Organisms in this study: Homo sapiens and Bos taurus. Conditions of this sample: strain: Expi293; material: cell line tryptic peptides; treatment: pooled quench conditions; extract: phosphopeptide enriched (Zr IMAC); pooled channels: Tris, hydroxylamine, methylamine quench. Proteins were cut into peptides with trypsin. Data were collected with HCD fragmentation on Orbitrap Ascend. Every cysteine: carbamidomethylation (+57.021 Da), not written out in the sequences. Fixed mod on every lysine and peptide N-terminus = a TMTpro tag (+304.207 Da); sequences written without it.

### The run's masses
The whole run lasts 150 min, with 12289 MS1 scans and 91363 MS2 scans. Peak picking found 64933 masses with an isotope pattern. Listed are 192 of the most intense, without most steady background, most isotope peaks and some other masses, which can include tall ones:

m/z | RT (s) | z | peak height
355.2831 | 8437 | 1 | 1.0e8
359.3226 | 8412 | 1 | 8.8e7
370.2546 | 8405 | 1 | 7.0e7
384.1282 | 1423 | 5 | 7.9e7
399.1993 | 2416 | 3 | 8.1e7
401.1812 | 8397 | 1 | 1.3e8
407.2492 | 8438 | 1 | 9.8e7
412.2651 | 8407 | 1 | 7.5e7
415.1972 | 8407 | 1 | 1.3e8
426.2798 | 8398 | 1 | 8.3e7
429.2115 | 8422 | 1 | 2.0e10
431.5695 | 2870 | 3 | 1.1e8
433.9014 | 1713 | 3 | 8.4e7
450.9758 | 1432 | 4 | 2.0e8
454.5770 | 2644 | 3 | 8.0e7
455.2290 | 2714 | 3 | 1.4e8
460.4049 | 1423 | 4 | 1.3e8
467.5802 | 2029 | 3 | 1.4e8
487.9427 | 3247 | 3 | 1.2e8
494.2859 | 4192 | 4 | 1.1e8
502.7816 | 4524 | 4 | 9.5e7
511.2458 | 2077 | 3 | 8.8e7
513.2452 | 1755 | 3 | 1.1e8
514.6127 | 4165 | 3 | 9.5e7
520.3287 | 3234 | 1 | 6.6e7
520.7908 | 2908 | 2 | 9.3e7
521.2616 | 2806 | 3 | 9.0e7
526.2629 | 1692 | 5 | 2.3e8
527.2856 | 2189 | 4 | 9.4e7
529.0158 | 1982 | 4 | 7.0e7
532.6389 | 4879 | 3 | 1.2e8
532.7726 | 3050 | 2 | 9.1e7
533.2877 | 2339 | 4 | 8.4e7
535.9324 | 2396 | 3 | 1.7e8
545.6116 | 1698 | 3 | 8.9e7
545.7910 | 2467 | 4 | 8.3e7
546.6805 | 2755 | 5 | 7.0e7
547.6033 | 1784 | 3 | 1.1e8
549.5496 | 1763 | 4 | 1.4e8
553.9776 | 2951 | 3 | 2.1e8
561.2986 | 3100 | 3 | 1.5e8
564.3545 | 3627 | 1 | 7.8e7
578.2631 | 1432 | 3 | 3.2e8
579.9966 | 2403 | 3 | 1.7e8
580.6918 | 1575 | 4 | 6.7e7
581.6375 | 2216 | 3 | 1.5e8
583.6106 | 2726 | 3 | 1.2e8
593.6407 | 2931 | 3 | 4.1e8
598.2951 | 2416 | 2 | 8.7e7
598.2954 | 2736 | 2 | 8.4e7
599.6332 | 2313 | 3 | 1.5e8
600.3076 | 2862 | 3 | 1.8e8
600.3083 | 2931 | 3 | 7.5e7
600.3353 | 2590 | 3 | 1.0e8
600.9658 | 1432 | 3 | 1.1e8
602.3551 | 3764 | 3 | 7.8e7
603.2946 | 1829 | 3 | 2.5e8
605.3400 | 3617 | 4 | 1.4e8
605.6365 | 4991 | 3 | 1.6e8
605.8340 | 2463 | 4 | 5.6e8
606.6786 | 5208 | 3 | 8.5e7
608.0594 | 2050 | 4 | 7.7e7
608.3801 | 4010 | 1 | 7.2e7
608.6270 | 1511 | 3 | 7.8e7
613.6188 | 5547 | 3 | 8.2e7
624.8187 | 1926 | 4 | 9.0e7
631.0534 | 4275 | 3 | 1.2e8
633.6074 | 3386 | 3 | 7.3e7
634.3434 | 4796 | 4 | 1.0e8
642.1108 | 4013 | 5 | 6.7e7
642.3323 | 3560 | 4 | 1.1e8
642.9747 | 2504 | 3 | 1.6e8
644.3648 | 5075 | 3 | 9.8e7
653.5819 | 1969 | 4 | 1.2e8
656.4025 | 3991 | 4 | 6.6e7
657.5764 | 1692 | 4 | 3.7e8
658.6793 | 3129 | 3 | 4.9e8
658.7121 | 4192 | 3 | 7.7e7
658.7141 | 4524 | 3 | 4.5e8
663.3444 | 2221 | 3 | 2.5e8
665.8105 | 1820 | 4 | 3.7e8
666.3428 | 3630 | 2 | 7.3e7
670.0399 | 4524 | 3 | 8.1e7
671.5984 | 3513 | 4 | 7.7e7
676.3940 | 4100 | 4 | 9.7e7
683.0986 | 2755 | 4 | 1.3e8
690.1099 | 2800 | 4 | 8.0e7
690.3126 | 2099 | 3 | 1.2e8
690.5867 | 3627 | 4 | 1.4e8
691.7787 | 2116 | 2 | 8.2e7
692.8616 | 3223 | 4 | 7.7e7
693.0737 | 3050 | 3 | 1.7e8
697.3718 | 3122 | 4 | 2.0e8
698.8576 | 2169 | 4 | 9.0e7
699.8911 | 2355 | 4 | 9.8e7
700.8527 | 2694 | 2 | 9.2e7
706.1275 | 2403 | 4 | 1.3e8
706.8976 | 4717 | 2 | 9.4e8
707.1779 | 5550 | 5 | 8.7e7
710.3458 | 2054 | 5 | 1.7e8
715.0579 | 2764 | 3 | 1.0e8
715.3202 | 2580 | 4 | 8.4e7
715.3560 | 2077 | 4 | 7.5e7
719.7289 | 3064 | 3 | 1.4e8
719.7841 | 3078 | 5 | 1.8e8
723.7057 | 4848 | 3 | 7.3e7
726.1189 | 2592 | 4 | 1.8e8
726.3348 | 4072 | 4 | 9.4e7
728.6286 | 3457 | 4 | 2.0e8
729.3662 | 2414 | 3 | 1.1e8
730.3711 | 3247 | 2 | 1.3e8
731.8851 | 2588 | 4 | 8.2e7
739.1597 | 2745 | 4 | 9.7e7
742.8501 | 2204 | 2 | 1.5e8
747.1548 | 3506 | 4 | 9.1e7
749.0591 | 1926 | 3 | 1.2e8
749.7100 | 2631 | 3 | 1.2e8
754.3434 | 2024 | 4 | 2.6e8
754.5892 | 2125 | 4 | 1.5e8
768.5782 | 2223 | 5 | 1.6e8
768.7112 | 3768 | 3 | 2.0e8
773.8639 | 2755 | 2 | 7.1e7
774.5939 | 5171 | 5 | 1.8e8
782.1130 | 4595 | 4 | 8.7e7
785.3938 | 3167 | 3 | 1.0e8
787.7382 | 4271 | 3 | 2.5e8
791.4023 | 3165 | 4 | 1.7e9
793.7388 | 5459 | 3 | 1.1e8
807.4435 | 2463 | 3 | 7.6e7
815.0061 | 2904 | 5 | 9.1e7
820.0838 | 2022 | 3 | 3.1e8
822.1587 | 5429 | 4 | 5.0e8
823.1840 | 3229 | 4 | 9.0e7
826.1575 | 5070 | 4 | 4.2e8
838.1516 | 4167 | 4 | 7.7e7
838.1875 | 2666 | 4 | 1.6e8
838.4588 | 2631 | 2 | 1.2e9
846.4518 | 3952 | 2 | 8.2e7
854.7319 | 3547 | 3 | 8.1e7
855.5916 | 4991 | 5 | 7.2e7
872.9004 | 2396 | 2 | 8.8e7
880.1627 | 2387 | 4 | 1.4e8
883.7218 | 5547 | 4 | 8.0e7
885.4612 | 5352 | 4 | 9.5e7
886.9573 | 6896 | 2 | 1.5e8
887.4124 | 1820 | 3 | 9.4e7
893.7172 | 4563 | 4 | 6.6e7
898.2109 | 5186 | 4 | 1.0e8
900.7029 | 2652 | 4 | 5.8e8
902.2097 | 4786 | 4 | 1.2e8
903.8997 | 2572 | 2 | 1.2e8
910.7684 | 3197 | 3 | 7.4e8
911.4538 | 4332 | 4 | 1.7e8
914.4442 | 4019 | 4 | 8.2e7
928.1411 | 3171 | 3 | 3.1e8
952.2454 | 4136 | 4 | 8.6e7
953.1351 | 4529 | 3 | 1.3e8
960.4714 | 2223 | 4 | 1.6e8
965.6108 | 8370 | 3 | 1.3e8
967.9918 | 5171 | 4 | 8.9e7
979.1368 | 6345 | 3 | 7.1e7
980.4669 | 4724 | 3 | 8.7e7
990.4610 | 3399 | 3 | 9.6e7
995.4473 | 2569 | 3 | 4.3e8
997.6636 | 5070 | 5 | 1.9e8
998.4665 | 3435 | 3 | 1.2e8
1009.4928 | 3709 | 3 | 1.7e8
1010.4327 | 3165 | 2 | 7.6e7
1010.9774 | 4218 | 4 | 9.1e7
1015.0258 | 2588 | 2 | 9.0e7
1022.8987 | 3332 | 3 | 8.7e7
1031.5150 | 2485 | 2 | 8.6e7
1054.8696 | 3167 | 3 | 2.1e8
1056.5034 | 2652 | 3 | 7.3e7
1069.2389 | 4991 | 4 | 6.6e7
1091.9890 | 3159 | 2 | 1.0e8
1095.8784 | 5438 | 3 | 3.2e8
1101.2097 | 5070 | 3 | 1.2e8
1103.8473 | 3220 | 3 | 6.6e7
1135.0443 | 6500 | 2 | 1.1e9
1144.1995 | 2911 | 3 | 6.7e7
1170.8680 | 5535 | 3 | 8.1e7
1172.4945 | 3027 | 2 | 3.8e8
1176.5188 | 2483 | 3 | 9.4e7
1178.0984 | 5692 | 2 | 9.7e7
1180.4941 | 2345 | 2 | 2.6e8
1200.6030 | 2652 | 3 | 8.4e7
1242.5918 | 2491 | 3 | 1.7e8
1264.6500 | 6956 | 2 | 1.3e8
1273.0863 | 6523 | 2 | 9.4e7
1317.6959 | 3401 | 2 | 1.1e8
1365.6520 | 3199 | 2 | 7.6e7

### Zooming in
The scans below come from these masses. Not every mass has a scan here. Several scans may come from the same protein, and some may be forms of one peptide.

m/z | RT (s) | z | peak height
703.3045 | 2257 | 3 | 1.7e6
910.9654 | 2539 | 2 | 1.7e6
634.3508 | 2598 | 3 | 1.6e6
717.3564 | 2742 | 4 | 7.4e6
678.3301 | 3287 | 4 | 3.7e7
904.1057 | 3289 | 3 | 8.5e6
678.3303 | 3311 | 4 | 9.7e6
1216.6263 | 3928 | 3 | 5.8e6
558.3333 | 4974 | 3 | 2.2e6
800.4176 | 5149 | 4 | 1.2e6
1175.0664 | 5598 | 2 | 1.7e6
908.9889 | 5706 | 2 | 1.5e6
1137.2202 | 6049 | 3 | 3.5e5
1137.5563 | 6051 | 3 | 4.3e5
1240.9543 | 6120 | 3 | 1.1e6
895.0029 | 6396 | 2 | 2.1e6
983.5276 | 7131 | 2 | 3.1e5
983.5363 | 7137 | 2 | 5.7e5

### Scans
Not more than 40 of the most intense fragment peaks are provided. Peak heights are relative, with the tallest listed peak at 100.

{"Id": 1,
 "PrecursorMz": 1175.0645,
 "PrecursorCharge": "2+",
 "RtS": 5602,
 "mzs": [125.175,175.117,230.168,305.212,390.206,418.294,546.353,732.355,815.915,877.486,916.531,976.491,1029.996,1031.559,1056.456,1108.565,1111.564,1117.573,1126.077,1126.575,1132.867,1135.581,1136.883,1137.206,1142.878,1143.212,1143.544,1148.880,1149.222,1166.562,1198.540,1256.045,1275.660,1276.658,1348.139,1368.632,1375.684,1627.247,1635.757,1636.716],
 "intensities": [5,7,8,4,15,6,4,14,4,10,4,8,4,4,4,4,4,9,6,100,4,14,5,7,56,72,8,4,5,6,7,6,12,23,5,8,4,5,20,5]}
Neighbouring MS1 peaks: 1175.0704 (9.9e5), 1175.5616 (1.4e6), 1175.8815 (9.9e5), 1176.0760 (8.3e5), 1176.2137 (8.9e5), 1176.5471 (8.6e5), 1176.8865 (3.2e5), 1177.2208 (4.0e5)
Annotated peaks:
175.117 y1 +R
877.486 y8
1275.660 y12
976.491 b8-H3PO4
1056.456 b8-H2O
1126.077 precursor-H3PO4 2+
1166.562 precursor-NH3 2+
305.212 whole tag
Proposed peptides:
  GSGSQS(ph)SVPSVDQFTGVGIR (less likely, 20%)
  GSGS(ph)QSSVPSVDQFTGVGIR (less likely, 15%)
  GSGSQSS(ph)VPSVDQFTGVGIR (less likely, 10%)
  GS(ph)GSQSSVPSVDQFTGVGIR (less likely, 10%)
From: Structural maintenance of chromosomes protein 3 (SMC3, Q9UQE7), if the peptide is right

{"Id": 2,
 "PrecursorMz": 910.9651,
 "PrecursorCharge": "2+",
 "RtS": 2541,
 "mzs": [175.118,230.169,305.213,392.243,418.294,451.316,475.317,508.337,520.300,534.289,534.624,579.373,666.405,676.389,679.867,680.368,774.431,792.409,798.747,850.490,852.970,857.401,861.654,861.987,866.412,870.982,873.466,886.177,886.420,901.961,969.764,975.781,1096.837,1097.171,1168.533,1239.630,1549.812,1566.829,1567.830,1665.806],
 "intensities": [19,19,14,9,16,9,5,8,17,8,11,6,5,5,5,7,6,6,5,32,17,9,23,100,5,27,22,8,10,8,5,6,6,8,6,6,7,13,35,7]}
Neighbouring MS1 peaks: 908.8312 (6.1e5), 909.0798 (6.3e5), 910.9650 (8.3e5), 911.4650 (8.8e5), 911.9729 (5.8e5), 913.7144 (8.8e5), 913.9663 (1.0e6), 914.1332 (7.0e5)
Annotated peaks:
451.316 y1 +K
508.337 y2 +G
579.373 y3 +A
666.405 y4 +S
850.490 y6 +PS
418.294 b1 +L
475.317 b2 +G
676.389 b4 +NS
873.466 b7-H3PO4
901.961 precursor-H2O 2+
305.213 whole tag
Proposed peptides:
  LGNSGAS(ph)PSSAGK (almost certain, 98%)
From: MAX gene-associated protein (MGA, Q8IWI9)

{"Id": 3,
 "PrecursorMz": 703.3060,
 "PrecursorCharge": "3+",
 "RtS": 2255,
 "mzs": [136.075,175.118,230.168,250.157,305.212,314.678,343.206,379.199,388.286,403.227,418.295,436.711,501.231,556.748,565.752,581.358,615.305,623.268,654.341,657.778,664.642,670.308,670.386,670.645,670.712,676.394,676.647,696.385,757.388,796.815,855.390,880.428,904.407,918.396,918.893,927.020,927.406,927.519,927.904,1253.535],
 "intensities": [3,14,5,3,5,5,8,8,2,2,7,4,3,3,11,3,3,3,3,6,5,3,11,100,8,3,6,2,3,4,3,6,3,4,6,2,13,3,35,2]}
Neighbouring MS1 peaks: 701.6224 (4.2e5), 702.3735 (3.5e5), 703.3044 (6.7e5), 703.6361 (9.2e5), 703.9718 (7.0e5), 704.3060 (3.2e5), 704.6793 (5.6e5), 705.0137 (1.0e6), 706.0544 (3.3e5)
Annotated peaks:
175.118 y1 +R
343.206 y3 +PA
250.157 y4 2+ +R
314.678 y5 2+ +E
757.388 y6 +E
379.199 y6 2+
436.711 y7 2+ +D
501.231 y8 2+ +E
565.752 y9 2+ +E
623.268 y10 2+ +D
418.295 b1 +L
581.358 b2 +Y
696.385 b3 +D
855.390 y7-NH3
556.748 y9-H2O 2+
657.778 y11-H3PO4 2+
796.815 y13-H3PO4 2+
880.428 b5-H3PO4
1253.535 b8-H3PO4
670.645 precursor-H3PO4 3+
136.075 imm Y
305.212 whole tag
Proposed peptides:
  LYDS(ph)DEEDEERPAR (almost certain, 99%)
From: DNA replication licensing factor MCM2 (MCM2, P49736)

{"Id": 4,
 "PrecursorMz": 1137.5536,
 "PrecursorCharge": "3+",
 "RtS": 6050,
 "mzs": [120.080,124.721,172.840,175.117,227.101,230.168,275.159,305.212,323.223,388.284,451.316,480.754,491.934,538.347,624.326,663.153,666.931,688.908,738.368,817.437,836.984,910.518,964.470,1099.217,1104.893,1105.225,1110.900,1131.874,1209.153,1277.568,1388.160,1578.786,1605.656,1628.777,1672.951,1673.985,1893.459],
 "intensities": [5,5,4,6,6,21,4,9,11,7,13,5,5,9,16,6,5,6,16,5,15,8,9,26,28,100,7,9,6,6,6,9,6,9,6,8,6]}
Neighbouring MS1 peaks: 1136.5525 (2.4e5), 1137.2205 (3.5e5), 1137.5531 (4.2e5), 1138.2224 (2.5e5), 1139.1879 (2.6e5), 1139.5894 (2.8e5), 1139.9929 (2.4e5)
Annotated peaks:
451.316 y1 +K
538.347 y2 +S
1672.951 y9
836.984 y9 2+
910.518 y10 2+ +F
624.326 b3 +GFD
738.368 b4 +N
964.470 b6 +PE
120.080 imm F
305.212 whole tag
Proposed peptides:
  GFDNPEENS(ph)SEFPVTFKEESK picked at isotope +1 (about even, 45%)
  GFDNPEENSS(ph)EFPVTFKEESK picked at isotope +1 (less likely, 35%)
  GFDNPEEN(deam)S(ph)SEFPVTFKEESK (less likely, 5%)
From: MAX gene-associated protein (MGA, Q8IWI9)

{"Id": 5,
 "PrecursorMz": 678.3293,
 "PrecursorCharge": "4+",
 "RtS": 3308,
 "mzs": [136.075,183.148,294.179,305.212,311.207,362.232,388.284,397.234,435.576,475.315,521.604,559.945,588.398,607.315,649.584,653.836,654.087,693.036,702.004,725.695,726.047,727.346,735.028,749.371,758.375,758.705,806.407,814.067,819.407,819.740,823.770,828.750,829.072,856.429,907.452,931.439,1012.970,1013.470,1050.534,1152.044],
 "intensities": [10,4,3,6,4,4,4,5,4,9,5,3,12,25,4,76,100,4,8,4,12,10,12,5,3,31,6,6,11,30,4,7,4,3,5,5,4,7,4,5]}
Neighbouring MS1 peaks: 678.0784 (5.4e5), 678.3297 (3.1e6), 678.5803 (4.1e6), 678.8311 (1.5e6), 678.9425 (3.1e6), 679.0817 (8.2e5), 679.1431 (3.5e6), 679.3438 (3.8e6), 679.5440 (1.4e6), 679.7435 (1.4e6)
Annotated peaks:
311.207 y5 3+
397.234 y7 3+ +EE
435.576 y8 3+ +D
521.604 y10 3+ +EE
559.945 y11 3+ +D
362.232 b1 +G
475.315 b2 +L
588.398 b3 +L
931.439 y13-H3PO4 2+
1012.970 y14-H3PO4 2+
1050.534 b7-H3PO4
653.836 precursor-H3PO4 4+
136.075 imm Y
305.212 whole tag
654.087 precursor-H3PO4 4+ 13C
1013.470 y14-H3PO4 2+ 13C
Proposed peptides:
  GLLYDS(ph)DEEDEERPARK (almost certain, 98%)
From: DNA replication licensing factor MCM2 (MCM2, P49736)

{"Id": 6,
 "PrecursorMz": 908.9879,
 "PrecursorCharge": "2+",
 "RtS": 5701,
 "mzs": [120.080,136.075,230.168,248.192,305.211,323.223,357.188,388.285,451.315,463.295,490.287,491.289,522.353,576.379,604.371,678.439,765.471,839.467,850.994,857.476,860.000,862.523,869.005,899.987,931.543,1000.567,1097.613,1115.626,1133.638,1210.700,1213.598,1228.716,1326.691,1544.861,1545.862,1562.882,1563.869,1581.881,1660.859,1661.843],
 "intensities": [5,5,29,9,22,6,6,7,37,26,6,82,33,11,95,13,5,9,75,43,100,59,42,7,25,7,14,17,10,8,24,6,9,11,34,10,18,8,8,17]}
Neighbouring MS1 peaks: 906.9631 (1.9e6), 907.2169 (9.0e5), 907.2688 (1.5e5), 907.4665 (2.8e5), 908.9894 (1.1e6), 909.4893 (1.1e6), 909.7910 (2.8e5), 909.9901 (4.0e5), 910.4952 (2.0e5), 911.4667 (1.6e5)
Annotated peaks:
451.315 y1 +K
522.353 y2 +A
678.439 y4 +GV
765.471 y5 +S
862.523 y6 +P
1213.598 y9 +PSS(ph)
1326.691 y10 +L
491.289 b1 +W
604.371 b2 +L
931.543 y7-H3PO4
1115.626 y9-H3PO4
1228.716 y10-H3PO4
857.476 b5-H3PO4
463.295 a1
576.379 a2
860.000 precursor-H3PO4 2+
899.987 precursor-H2O 2+
305.211 whole tag
Proposed peptides:
  WLPSS(ph)PSGVAK (highly likely, 95%)
From: MAX gene-associated protein (MGA, Q8IWI9)

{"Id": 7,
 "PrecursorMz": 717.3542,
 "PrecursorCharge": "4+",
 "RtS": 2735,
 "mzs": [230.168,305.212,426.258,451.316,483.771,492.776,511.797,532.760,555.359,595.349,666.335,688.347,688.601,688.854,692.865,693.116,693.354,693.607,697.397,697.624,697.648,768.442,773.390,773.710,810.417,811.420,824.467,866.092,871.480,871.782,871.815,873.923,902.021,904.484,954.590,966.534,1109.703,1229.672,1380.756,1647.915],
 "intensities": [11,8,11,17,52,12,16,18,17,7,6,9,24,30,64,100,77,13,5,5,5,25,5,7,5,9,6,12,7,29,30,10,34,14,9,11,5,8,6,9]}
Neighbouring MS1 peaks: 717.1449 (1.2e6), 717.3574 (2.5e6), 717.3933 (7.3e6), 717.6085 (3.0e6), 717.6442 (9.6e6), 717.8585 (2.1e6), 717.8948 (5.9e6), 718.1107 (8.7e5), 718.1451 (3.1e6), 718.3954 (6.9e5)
Annotated peaks:
451.316 y1 +K
595.349 y7 2+
511.797 b6 2+
773.390 y10-NH3 2+
873.923 y12-H3PO4 2+
692.865 precursor-H3PO4 4+
305.212 whole tag
693.116 precursor-H3PO4 4+ 13C
Proposed peptides:
  RGLLYDS(ph)DEEDEERPARK (about even, 60%)
From: DNA replication licensing factor MCM2 (MCM2, P49736), if the peptide is right

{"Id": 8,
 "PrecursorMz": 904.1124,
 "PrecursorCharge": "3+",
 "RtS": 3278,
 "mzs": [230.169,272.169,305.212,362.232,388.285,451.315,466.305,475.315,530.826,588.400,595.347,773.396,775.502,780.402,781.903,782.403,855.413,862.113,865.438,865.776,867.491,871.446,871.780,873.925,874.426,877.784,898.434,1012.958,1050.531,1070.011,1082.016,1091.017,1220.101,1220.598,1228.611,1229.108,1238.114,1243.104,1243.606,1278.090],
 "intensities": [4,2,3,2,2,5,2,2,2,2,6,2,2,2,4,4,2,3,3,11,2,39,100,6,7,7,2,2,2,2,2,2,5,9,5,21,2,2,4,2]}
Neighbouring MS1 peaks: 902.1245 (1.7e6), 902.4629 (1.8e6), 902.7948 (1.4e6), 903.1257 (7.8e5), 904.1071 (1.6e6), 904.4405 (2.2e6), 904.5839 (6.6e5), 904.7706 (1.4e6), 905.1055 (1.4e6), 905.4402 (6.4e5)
The same neutral mass as scan 5, in a different charge state and at about the same time. The peaks in common include that scan's b1, b2 and b3.
Annotated peaks:
451.315 y1 +K
775.502 y4 +PAR
466.305 y5 2+ +R
530.826 y6 2+ +E
595.347 y7 2+ +E
781.903 y10 2+ +EED
362.232 b1 +G
475.315 b2 +L
588.400 b3 +L
873.925 y12-H3PO4 2+
1012.958 y14-H3PO4 2+
1050.531 b7-H3PO4
871.446 precursor-H3PO4 3+
898.434 precursor-NH3 3+
305.212 whole tag
782.403 y10 2+ 13C
871.780 precursor-H3PO4 3+ 13C
874.426 y12-H3PO4 2+ 13C
Proposed peptides:
  GLLYDS(ph)DEEDEERPARK (almost certain, 99%)
From: DNA replication licensing factor MCM2 (MCM2, P49736)

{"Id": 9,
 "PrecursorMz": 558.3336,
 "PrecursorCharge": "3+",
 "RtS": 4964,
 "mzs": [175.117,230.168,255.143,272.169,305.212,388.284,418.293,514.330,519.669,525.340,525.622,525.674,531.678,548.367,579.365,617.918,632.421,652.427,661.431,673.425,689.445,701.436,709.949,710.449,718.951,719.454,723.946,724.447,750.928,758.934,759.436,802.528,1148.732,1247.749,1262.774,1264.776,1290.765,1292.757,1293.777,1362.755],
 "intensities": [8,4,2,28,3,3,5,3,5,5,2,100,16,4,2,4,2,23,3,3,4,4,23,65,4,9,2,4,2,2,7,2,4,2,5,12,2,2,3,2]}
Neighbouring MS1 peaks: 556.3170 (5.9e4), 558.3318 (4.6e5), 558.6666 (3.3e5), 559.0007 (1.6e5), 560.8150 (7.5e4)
Annotated peaks:
175.117 y1 +R
272.169 y2 +P
418.293 b1 +L
632.421 b3 +LT
689.445 b4 +G
802.528 b5 +I
617.918 b6 2+ +K
255.143 y2-NH3
579.365 y8-H3PO4 2+
652.427 b7-H3PO4 2+
525.674 precursor-H3PO4 3+
305.212 whole tag
Proposed peptides:
  LLTGIKS(ph)PR (almost certain, 99%)
From: MAX gene-associated protein (MGA, Q8IWI9)

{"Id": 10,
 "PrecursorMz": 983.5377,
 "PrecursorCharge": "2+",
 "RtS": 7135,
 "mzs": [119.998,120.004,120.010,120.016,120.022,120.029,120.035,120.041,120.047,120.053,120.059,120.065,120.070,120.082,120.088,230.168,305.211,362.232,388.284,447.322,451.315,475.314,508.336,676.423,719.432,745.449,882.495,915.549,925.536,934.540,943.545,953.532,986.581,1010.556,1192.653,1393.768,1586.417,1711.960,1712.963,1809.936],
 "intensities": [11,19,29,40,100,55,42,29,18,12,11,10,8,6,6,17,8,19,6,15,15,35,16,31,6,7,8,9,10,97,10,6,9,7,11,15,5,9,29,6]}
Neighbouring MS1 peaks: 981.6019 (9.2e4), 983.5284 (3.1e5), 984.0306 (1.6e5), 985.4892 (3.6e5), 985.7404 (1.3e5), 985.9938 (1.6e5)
Annotated peaks:
451.315 y1 +K
508.336 y2 +G
676.423 y4 +PA
362.232 b1 +G
475.314 b2 +L
719.432 b4 +PF
882.495 b5 +Y
953.532 b6 +A
1010.556 b7 +G
745.449 y5-H3PO4
915.549 y7-H3PO4
986.581 y8-H3PO4
1393.768 y11-H3PO4
1192.653 b9-H3PO4
447.322 a2
925.536 a6
934.540 precursor-H3PO4 2+
120.082 imm F
305.211 whole tag
Proposed peptides:
  GLPFYAGLS(ph)PAGK (almost certain, 99%)
From: MAX gene-associated protein (MGA, Q8IWI9)

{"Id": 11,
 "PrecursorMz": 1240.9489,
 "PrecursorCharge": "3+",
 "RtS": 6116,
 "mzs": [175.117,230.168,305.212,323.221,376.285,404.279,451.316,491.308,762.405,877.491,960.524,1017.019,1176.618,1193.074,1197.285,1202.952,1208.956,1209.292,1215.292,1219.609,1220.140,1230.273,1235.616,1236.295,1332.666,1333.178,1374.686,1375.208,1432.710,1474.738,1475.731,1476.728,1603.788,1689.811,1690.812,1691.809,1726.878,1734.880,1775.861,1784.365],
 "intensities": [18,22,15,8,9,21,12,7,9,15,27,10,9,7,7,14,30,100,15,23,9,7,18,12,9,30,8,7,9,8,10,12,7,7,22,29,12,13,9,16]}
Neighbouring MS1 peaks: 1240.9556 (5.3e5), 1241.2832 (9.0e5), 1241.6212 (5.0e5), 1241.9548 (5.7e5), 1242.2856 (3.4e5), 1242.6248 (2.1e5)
Annotated peaks:
175.117 y1 +R
762.405 y6
1219.609 y10
1474.738 y13 +GPT
1689.811 y15 +SQ
404.279 b1 +V
491.308 b2 +S
877.491 b6
960.524 b7-H3PO4
1603.788 b25-H3PO4 2+
376.285 a1
305.212 whole tag
1475.731 y13 13C
1476.728 y13 13C2
Proposed peptides:
  VSGTLDT(ph)PEKTVDSQGPTPVCTPTFLER (more likely than not, 75%)
  VSGTLDTPEKT(ph)VDSQGPTPVCTPTFLER (less likely, 10%)
From: MKI67 FHA domain-interacting nucleolar phosphoprotein (NIFK, Q9BYG3)

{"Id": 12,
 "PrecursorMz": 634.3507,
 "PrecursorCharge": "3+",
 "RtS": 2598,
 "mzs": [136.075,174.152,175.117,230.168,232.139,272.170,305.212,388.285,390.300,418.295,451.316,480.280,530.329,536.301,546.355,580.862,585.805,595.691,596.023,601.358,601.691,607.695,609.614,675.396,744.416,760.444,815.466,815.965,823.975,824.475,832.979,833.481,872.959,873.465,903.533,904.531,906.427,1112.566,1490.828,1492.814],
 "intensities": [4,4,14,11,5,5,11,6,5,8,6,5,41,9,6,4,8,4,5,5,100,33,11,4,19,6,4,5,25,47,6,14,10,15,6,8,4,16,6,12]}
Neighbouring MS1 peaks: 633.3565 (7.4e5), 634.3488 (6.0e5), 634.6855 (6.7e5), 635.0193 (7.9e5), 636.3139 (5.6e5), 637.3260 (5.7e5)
Annotated peaks:
175.117 y1 +R
232.139 y2 +G
530.329 y8 2+
418.295 b1 +I
546.355 b2 +Q
675.396 b3 +E
744.416 b4-H3PO4
390.300 a1
601.691 precursor-H3PO4 3+
305.212 whole tag
Proposed peptides:
  IQES(ph)PGKVAAGR (almost certain, 99%)
From: DNA replication licensing factor MCM2 (MCM2, P49736)

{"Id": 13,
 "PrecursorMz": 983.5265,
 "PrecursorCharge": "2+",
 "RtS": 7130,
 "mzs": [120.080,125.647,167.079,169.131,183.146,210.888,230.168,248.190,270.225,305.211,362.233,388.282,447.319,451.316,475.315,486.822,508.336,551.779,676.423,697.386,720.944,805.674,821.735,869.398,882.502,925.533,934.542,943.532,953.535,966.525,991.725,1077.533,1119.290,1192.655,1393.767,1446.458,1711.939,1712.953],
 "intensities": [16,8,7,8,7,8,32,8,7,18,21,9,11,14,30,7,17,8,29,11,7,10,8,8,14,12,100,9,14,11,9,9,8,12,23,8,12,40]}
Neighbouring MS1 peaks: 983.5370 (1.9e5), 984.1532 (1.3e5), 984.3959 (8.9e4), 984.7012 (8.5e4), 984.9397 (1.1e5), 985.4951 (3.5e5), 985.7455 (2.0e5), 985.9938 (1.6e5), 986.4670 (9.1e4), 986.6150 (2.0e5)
The same precursor as scan 10 and at about the same time. Recurring here: that scan's b1, b2, b5, b6, y1, y2 and y4.
Annotated peaks:
451.316 y1 +K
508.336 y2 +G
676.423 y4 +PA
362.233 b1 +G
475.315 b2 +L
882.502 b5 +PFY
953.535 b6 +A
1393.767 y11-H3PO4
697.386 y11-H3PO4 2+
1192.655 b9-H3PO4
447.319 a2
925.533 a6
934.542 precursor-H3PO4 2+
120.080 imm F
305.211 whole tag
Proposed peptides:
  GLPFYAGLS(ph)PAGK (almost certain, 99%)
From: MAX gene-associated protein (MGA, Q8IWI9)

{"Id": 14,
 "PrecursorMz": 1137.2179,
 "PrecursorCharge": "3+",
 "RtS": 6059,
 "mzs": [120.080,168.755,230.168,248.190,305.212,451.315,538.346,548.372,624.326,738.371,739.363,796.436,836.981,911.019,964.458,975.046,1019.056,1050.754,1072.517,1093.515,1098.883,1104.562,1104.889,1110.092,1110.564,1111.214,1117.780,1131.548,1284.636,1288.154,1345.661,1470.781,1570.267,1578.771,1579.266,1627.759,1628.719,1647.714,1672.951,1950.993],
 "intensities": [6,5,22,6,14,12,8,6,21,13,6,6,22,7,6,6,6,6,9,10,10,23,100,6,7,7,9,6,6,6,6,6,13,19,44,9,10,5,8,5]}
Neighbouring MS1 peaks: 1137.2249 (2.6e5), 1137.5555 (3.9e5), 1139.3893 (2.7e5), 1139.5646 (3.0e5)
Annotated peaks:
451.315 y1 +K
538.346 y2 +S
796.436 y4 +EE
1672.951 y9
836.981 y9 2+
975.046 y11 2+ +EF
624.326 b3 +GFD
738.371 b4 +N
964.458 b6 +PE
1093.515 b7 +E
1110.092 y14-H3PO4 2+
1104.562 precursor-H3PO4 3+
1131.548 precursor-NH3 3+
120.080 imm F
305.212 whole tag
Proposed peptides:
  GFDNPEENS(ph)SEFPVTFKEESK (about even, 45%)
  GFDNPEENSS(ph)EFPVTFKEESK (about even, 45%)
From: MAX gene-associated protein (MGA, Q8IWI9)

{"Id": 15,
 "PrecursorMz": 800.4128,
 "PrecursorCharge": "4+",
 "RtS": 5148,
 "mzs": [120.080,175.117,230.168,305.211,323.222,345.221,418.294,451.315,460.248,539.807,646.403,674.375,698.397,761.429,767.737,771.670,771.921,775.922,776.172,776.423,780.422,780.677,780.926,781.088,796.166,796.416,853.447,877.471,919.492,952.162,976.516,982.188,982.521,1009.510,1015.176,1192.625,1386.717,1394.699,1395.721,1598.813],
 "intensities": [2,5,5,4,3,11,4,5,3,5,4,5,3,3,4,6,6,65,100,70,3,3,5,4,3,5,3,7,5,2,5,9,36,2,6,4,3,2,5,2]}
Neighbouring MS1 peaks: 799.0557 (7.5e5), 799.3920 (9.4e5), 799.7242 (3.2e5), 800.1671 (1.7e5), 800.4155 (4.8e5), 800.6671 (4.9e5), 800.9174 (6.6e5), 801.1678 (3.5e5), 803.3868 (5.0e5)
Annotated peaks:
175.117 y1 +R
345.221 y3 +LG
460.248 y4 +D
539.807 y7 2+ +GKE
418.294 b1 +I
646.403 b3 +LD
761.429 b4 +D
698.397 b7 2+ +SKD
877.471 b11 2+
674.375 y10-H3PO4 2+
853.447 y14-H3PO4 2+
775.922 precursor-H3PO4 4+
796.166 precursor-NH3 4+
305.211 whole tag
776.172 precursor-H3PO4 4+ 13C
776.423 precursor-H3PO4 4+ 13C2
796.416 precursor-NH3 4+ 13C
Proposed peptides:
  ILDDSKDSVGDSLS(ph)GKEDLGR (about even, 55%)
  ILDDSKDSVGDS(ph)LSGKEDLGR (less likely, 30%)
From: MAX gene-associated protein (MGA, Q8IWI9)

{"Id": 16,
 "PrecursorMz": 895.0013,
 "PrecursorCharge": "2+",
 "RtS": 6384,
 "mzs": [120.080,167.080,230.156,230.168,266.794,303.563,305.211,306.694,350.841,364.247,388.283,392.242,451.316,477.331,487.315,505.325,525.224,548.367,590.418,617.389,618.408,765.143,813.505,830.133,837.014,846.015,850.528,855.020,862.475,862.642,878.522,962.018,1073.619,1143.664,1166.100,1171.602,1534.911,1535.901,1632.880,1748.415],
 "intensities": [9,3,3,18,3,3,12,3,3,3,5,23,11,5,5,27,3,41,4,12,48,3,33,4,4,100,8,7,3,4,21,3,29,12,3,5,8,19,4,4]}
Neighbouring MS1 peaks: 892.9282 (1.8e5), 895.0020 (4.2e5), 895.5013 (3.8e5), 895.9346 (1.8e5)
Annotated peaks:
451.316 y1 +K
548.367 y2 +P
1171.602 y7
392.242 b1 +S
505.325 b2 +I
618.408 b3 +L
878.522 b5 +PY
617.389 y3-H3PO4
813.505 y5-H3PO4
1073.619 y7-H3PO4
487.315 b2-H2O
1143.664 b8-H3PO4
364.247 a1
477.331 a2
590.418 a3
850.528 a5
846.015 precursor-H3PO4 2+
305.211 whole tag
Proposed peptides:
  SILPYPVS(ph)PK (almost certain, 99%)
From: MAX gene-associated protein (MGA, Q8IWI9)

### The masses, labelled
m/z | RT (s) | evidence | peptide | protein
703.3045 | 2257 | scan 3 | LYDS(ph)DEEDEERPAR | MCM2
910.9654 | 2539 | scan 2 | LGNSGAS(ph)PSSAGK | MGA
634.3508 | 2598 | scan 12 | IQES(ph)PGKVAAGR | MCM2
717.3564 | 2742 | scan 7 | RGLLYDS(ph)DEEDEERPARK (uncertain) | MCM2, if the peptide is right
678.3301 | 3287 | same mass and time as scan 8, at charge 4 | GLLYDS(ph)DEEDEERPARK | MCM2
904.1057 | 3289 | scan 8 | GLLYDS(ph)DEEDEERPARK | MCM2
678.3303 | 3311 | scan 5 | GLLYDS(ph)DEEDEERPARK | MCM2
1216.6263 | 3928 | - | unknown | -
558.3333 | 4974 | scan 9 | LLTGIKS(ph)PR | MGA
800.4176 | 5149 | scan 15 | ILDDSKDSVGDSLS(ph)GKEDLGR (site uncertain) | MGA
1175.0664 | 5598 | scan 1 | GSGSQS(ph)SVPSVDQFTGVGIR (only a guess) | SMC3, if the peptide is right
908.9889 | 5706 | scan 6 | WLPSS(ph)PSGVAK | MGA
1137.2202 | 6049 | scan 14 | GFDNPEENS(ph)SEFPVTFKEESK (site uncertain) | MGA
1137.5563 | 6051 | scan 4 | GFDNPEENS(ph)SEFPVTFKEESK picked at isotope +1 (modification uncertain) | MGA
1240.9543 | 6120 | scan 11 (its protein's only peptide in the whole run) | VSGTLDT(ph)PEKTVDSQGPTPVCTPTFLER (site uncertain) | NIFK (rests on one peptide)
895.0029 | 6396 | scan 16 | SILPYPVS(ph)PK | MGA
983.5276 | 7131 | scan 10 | GLPFYAGLS(ph)PAGK | MGA
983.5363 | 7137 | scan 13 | GLPFYAGLS(ph)PAGK | MGA

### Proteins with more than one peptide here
- Scans 2, 4, 6, 9, 10, 13, 14, 15 and 16: 7 peptides of MAX gene-associated protein (MGA, Q8IWI9). These scans cover residues 445-455, 565-585, 917-926, 1202-1210, 1449-1461, 2119-2139 and 3053-3065 of its 3065 residues.
- Scans 3, 5, 8 and 12: 3 peptides of DNA replication licensing factor MCM2 (MCM2, P49736). These scans cover residues 134-150 and 378-389 of its 904 residues. Scan 7 may belong here too.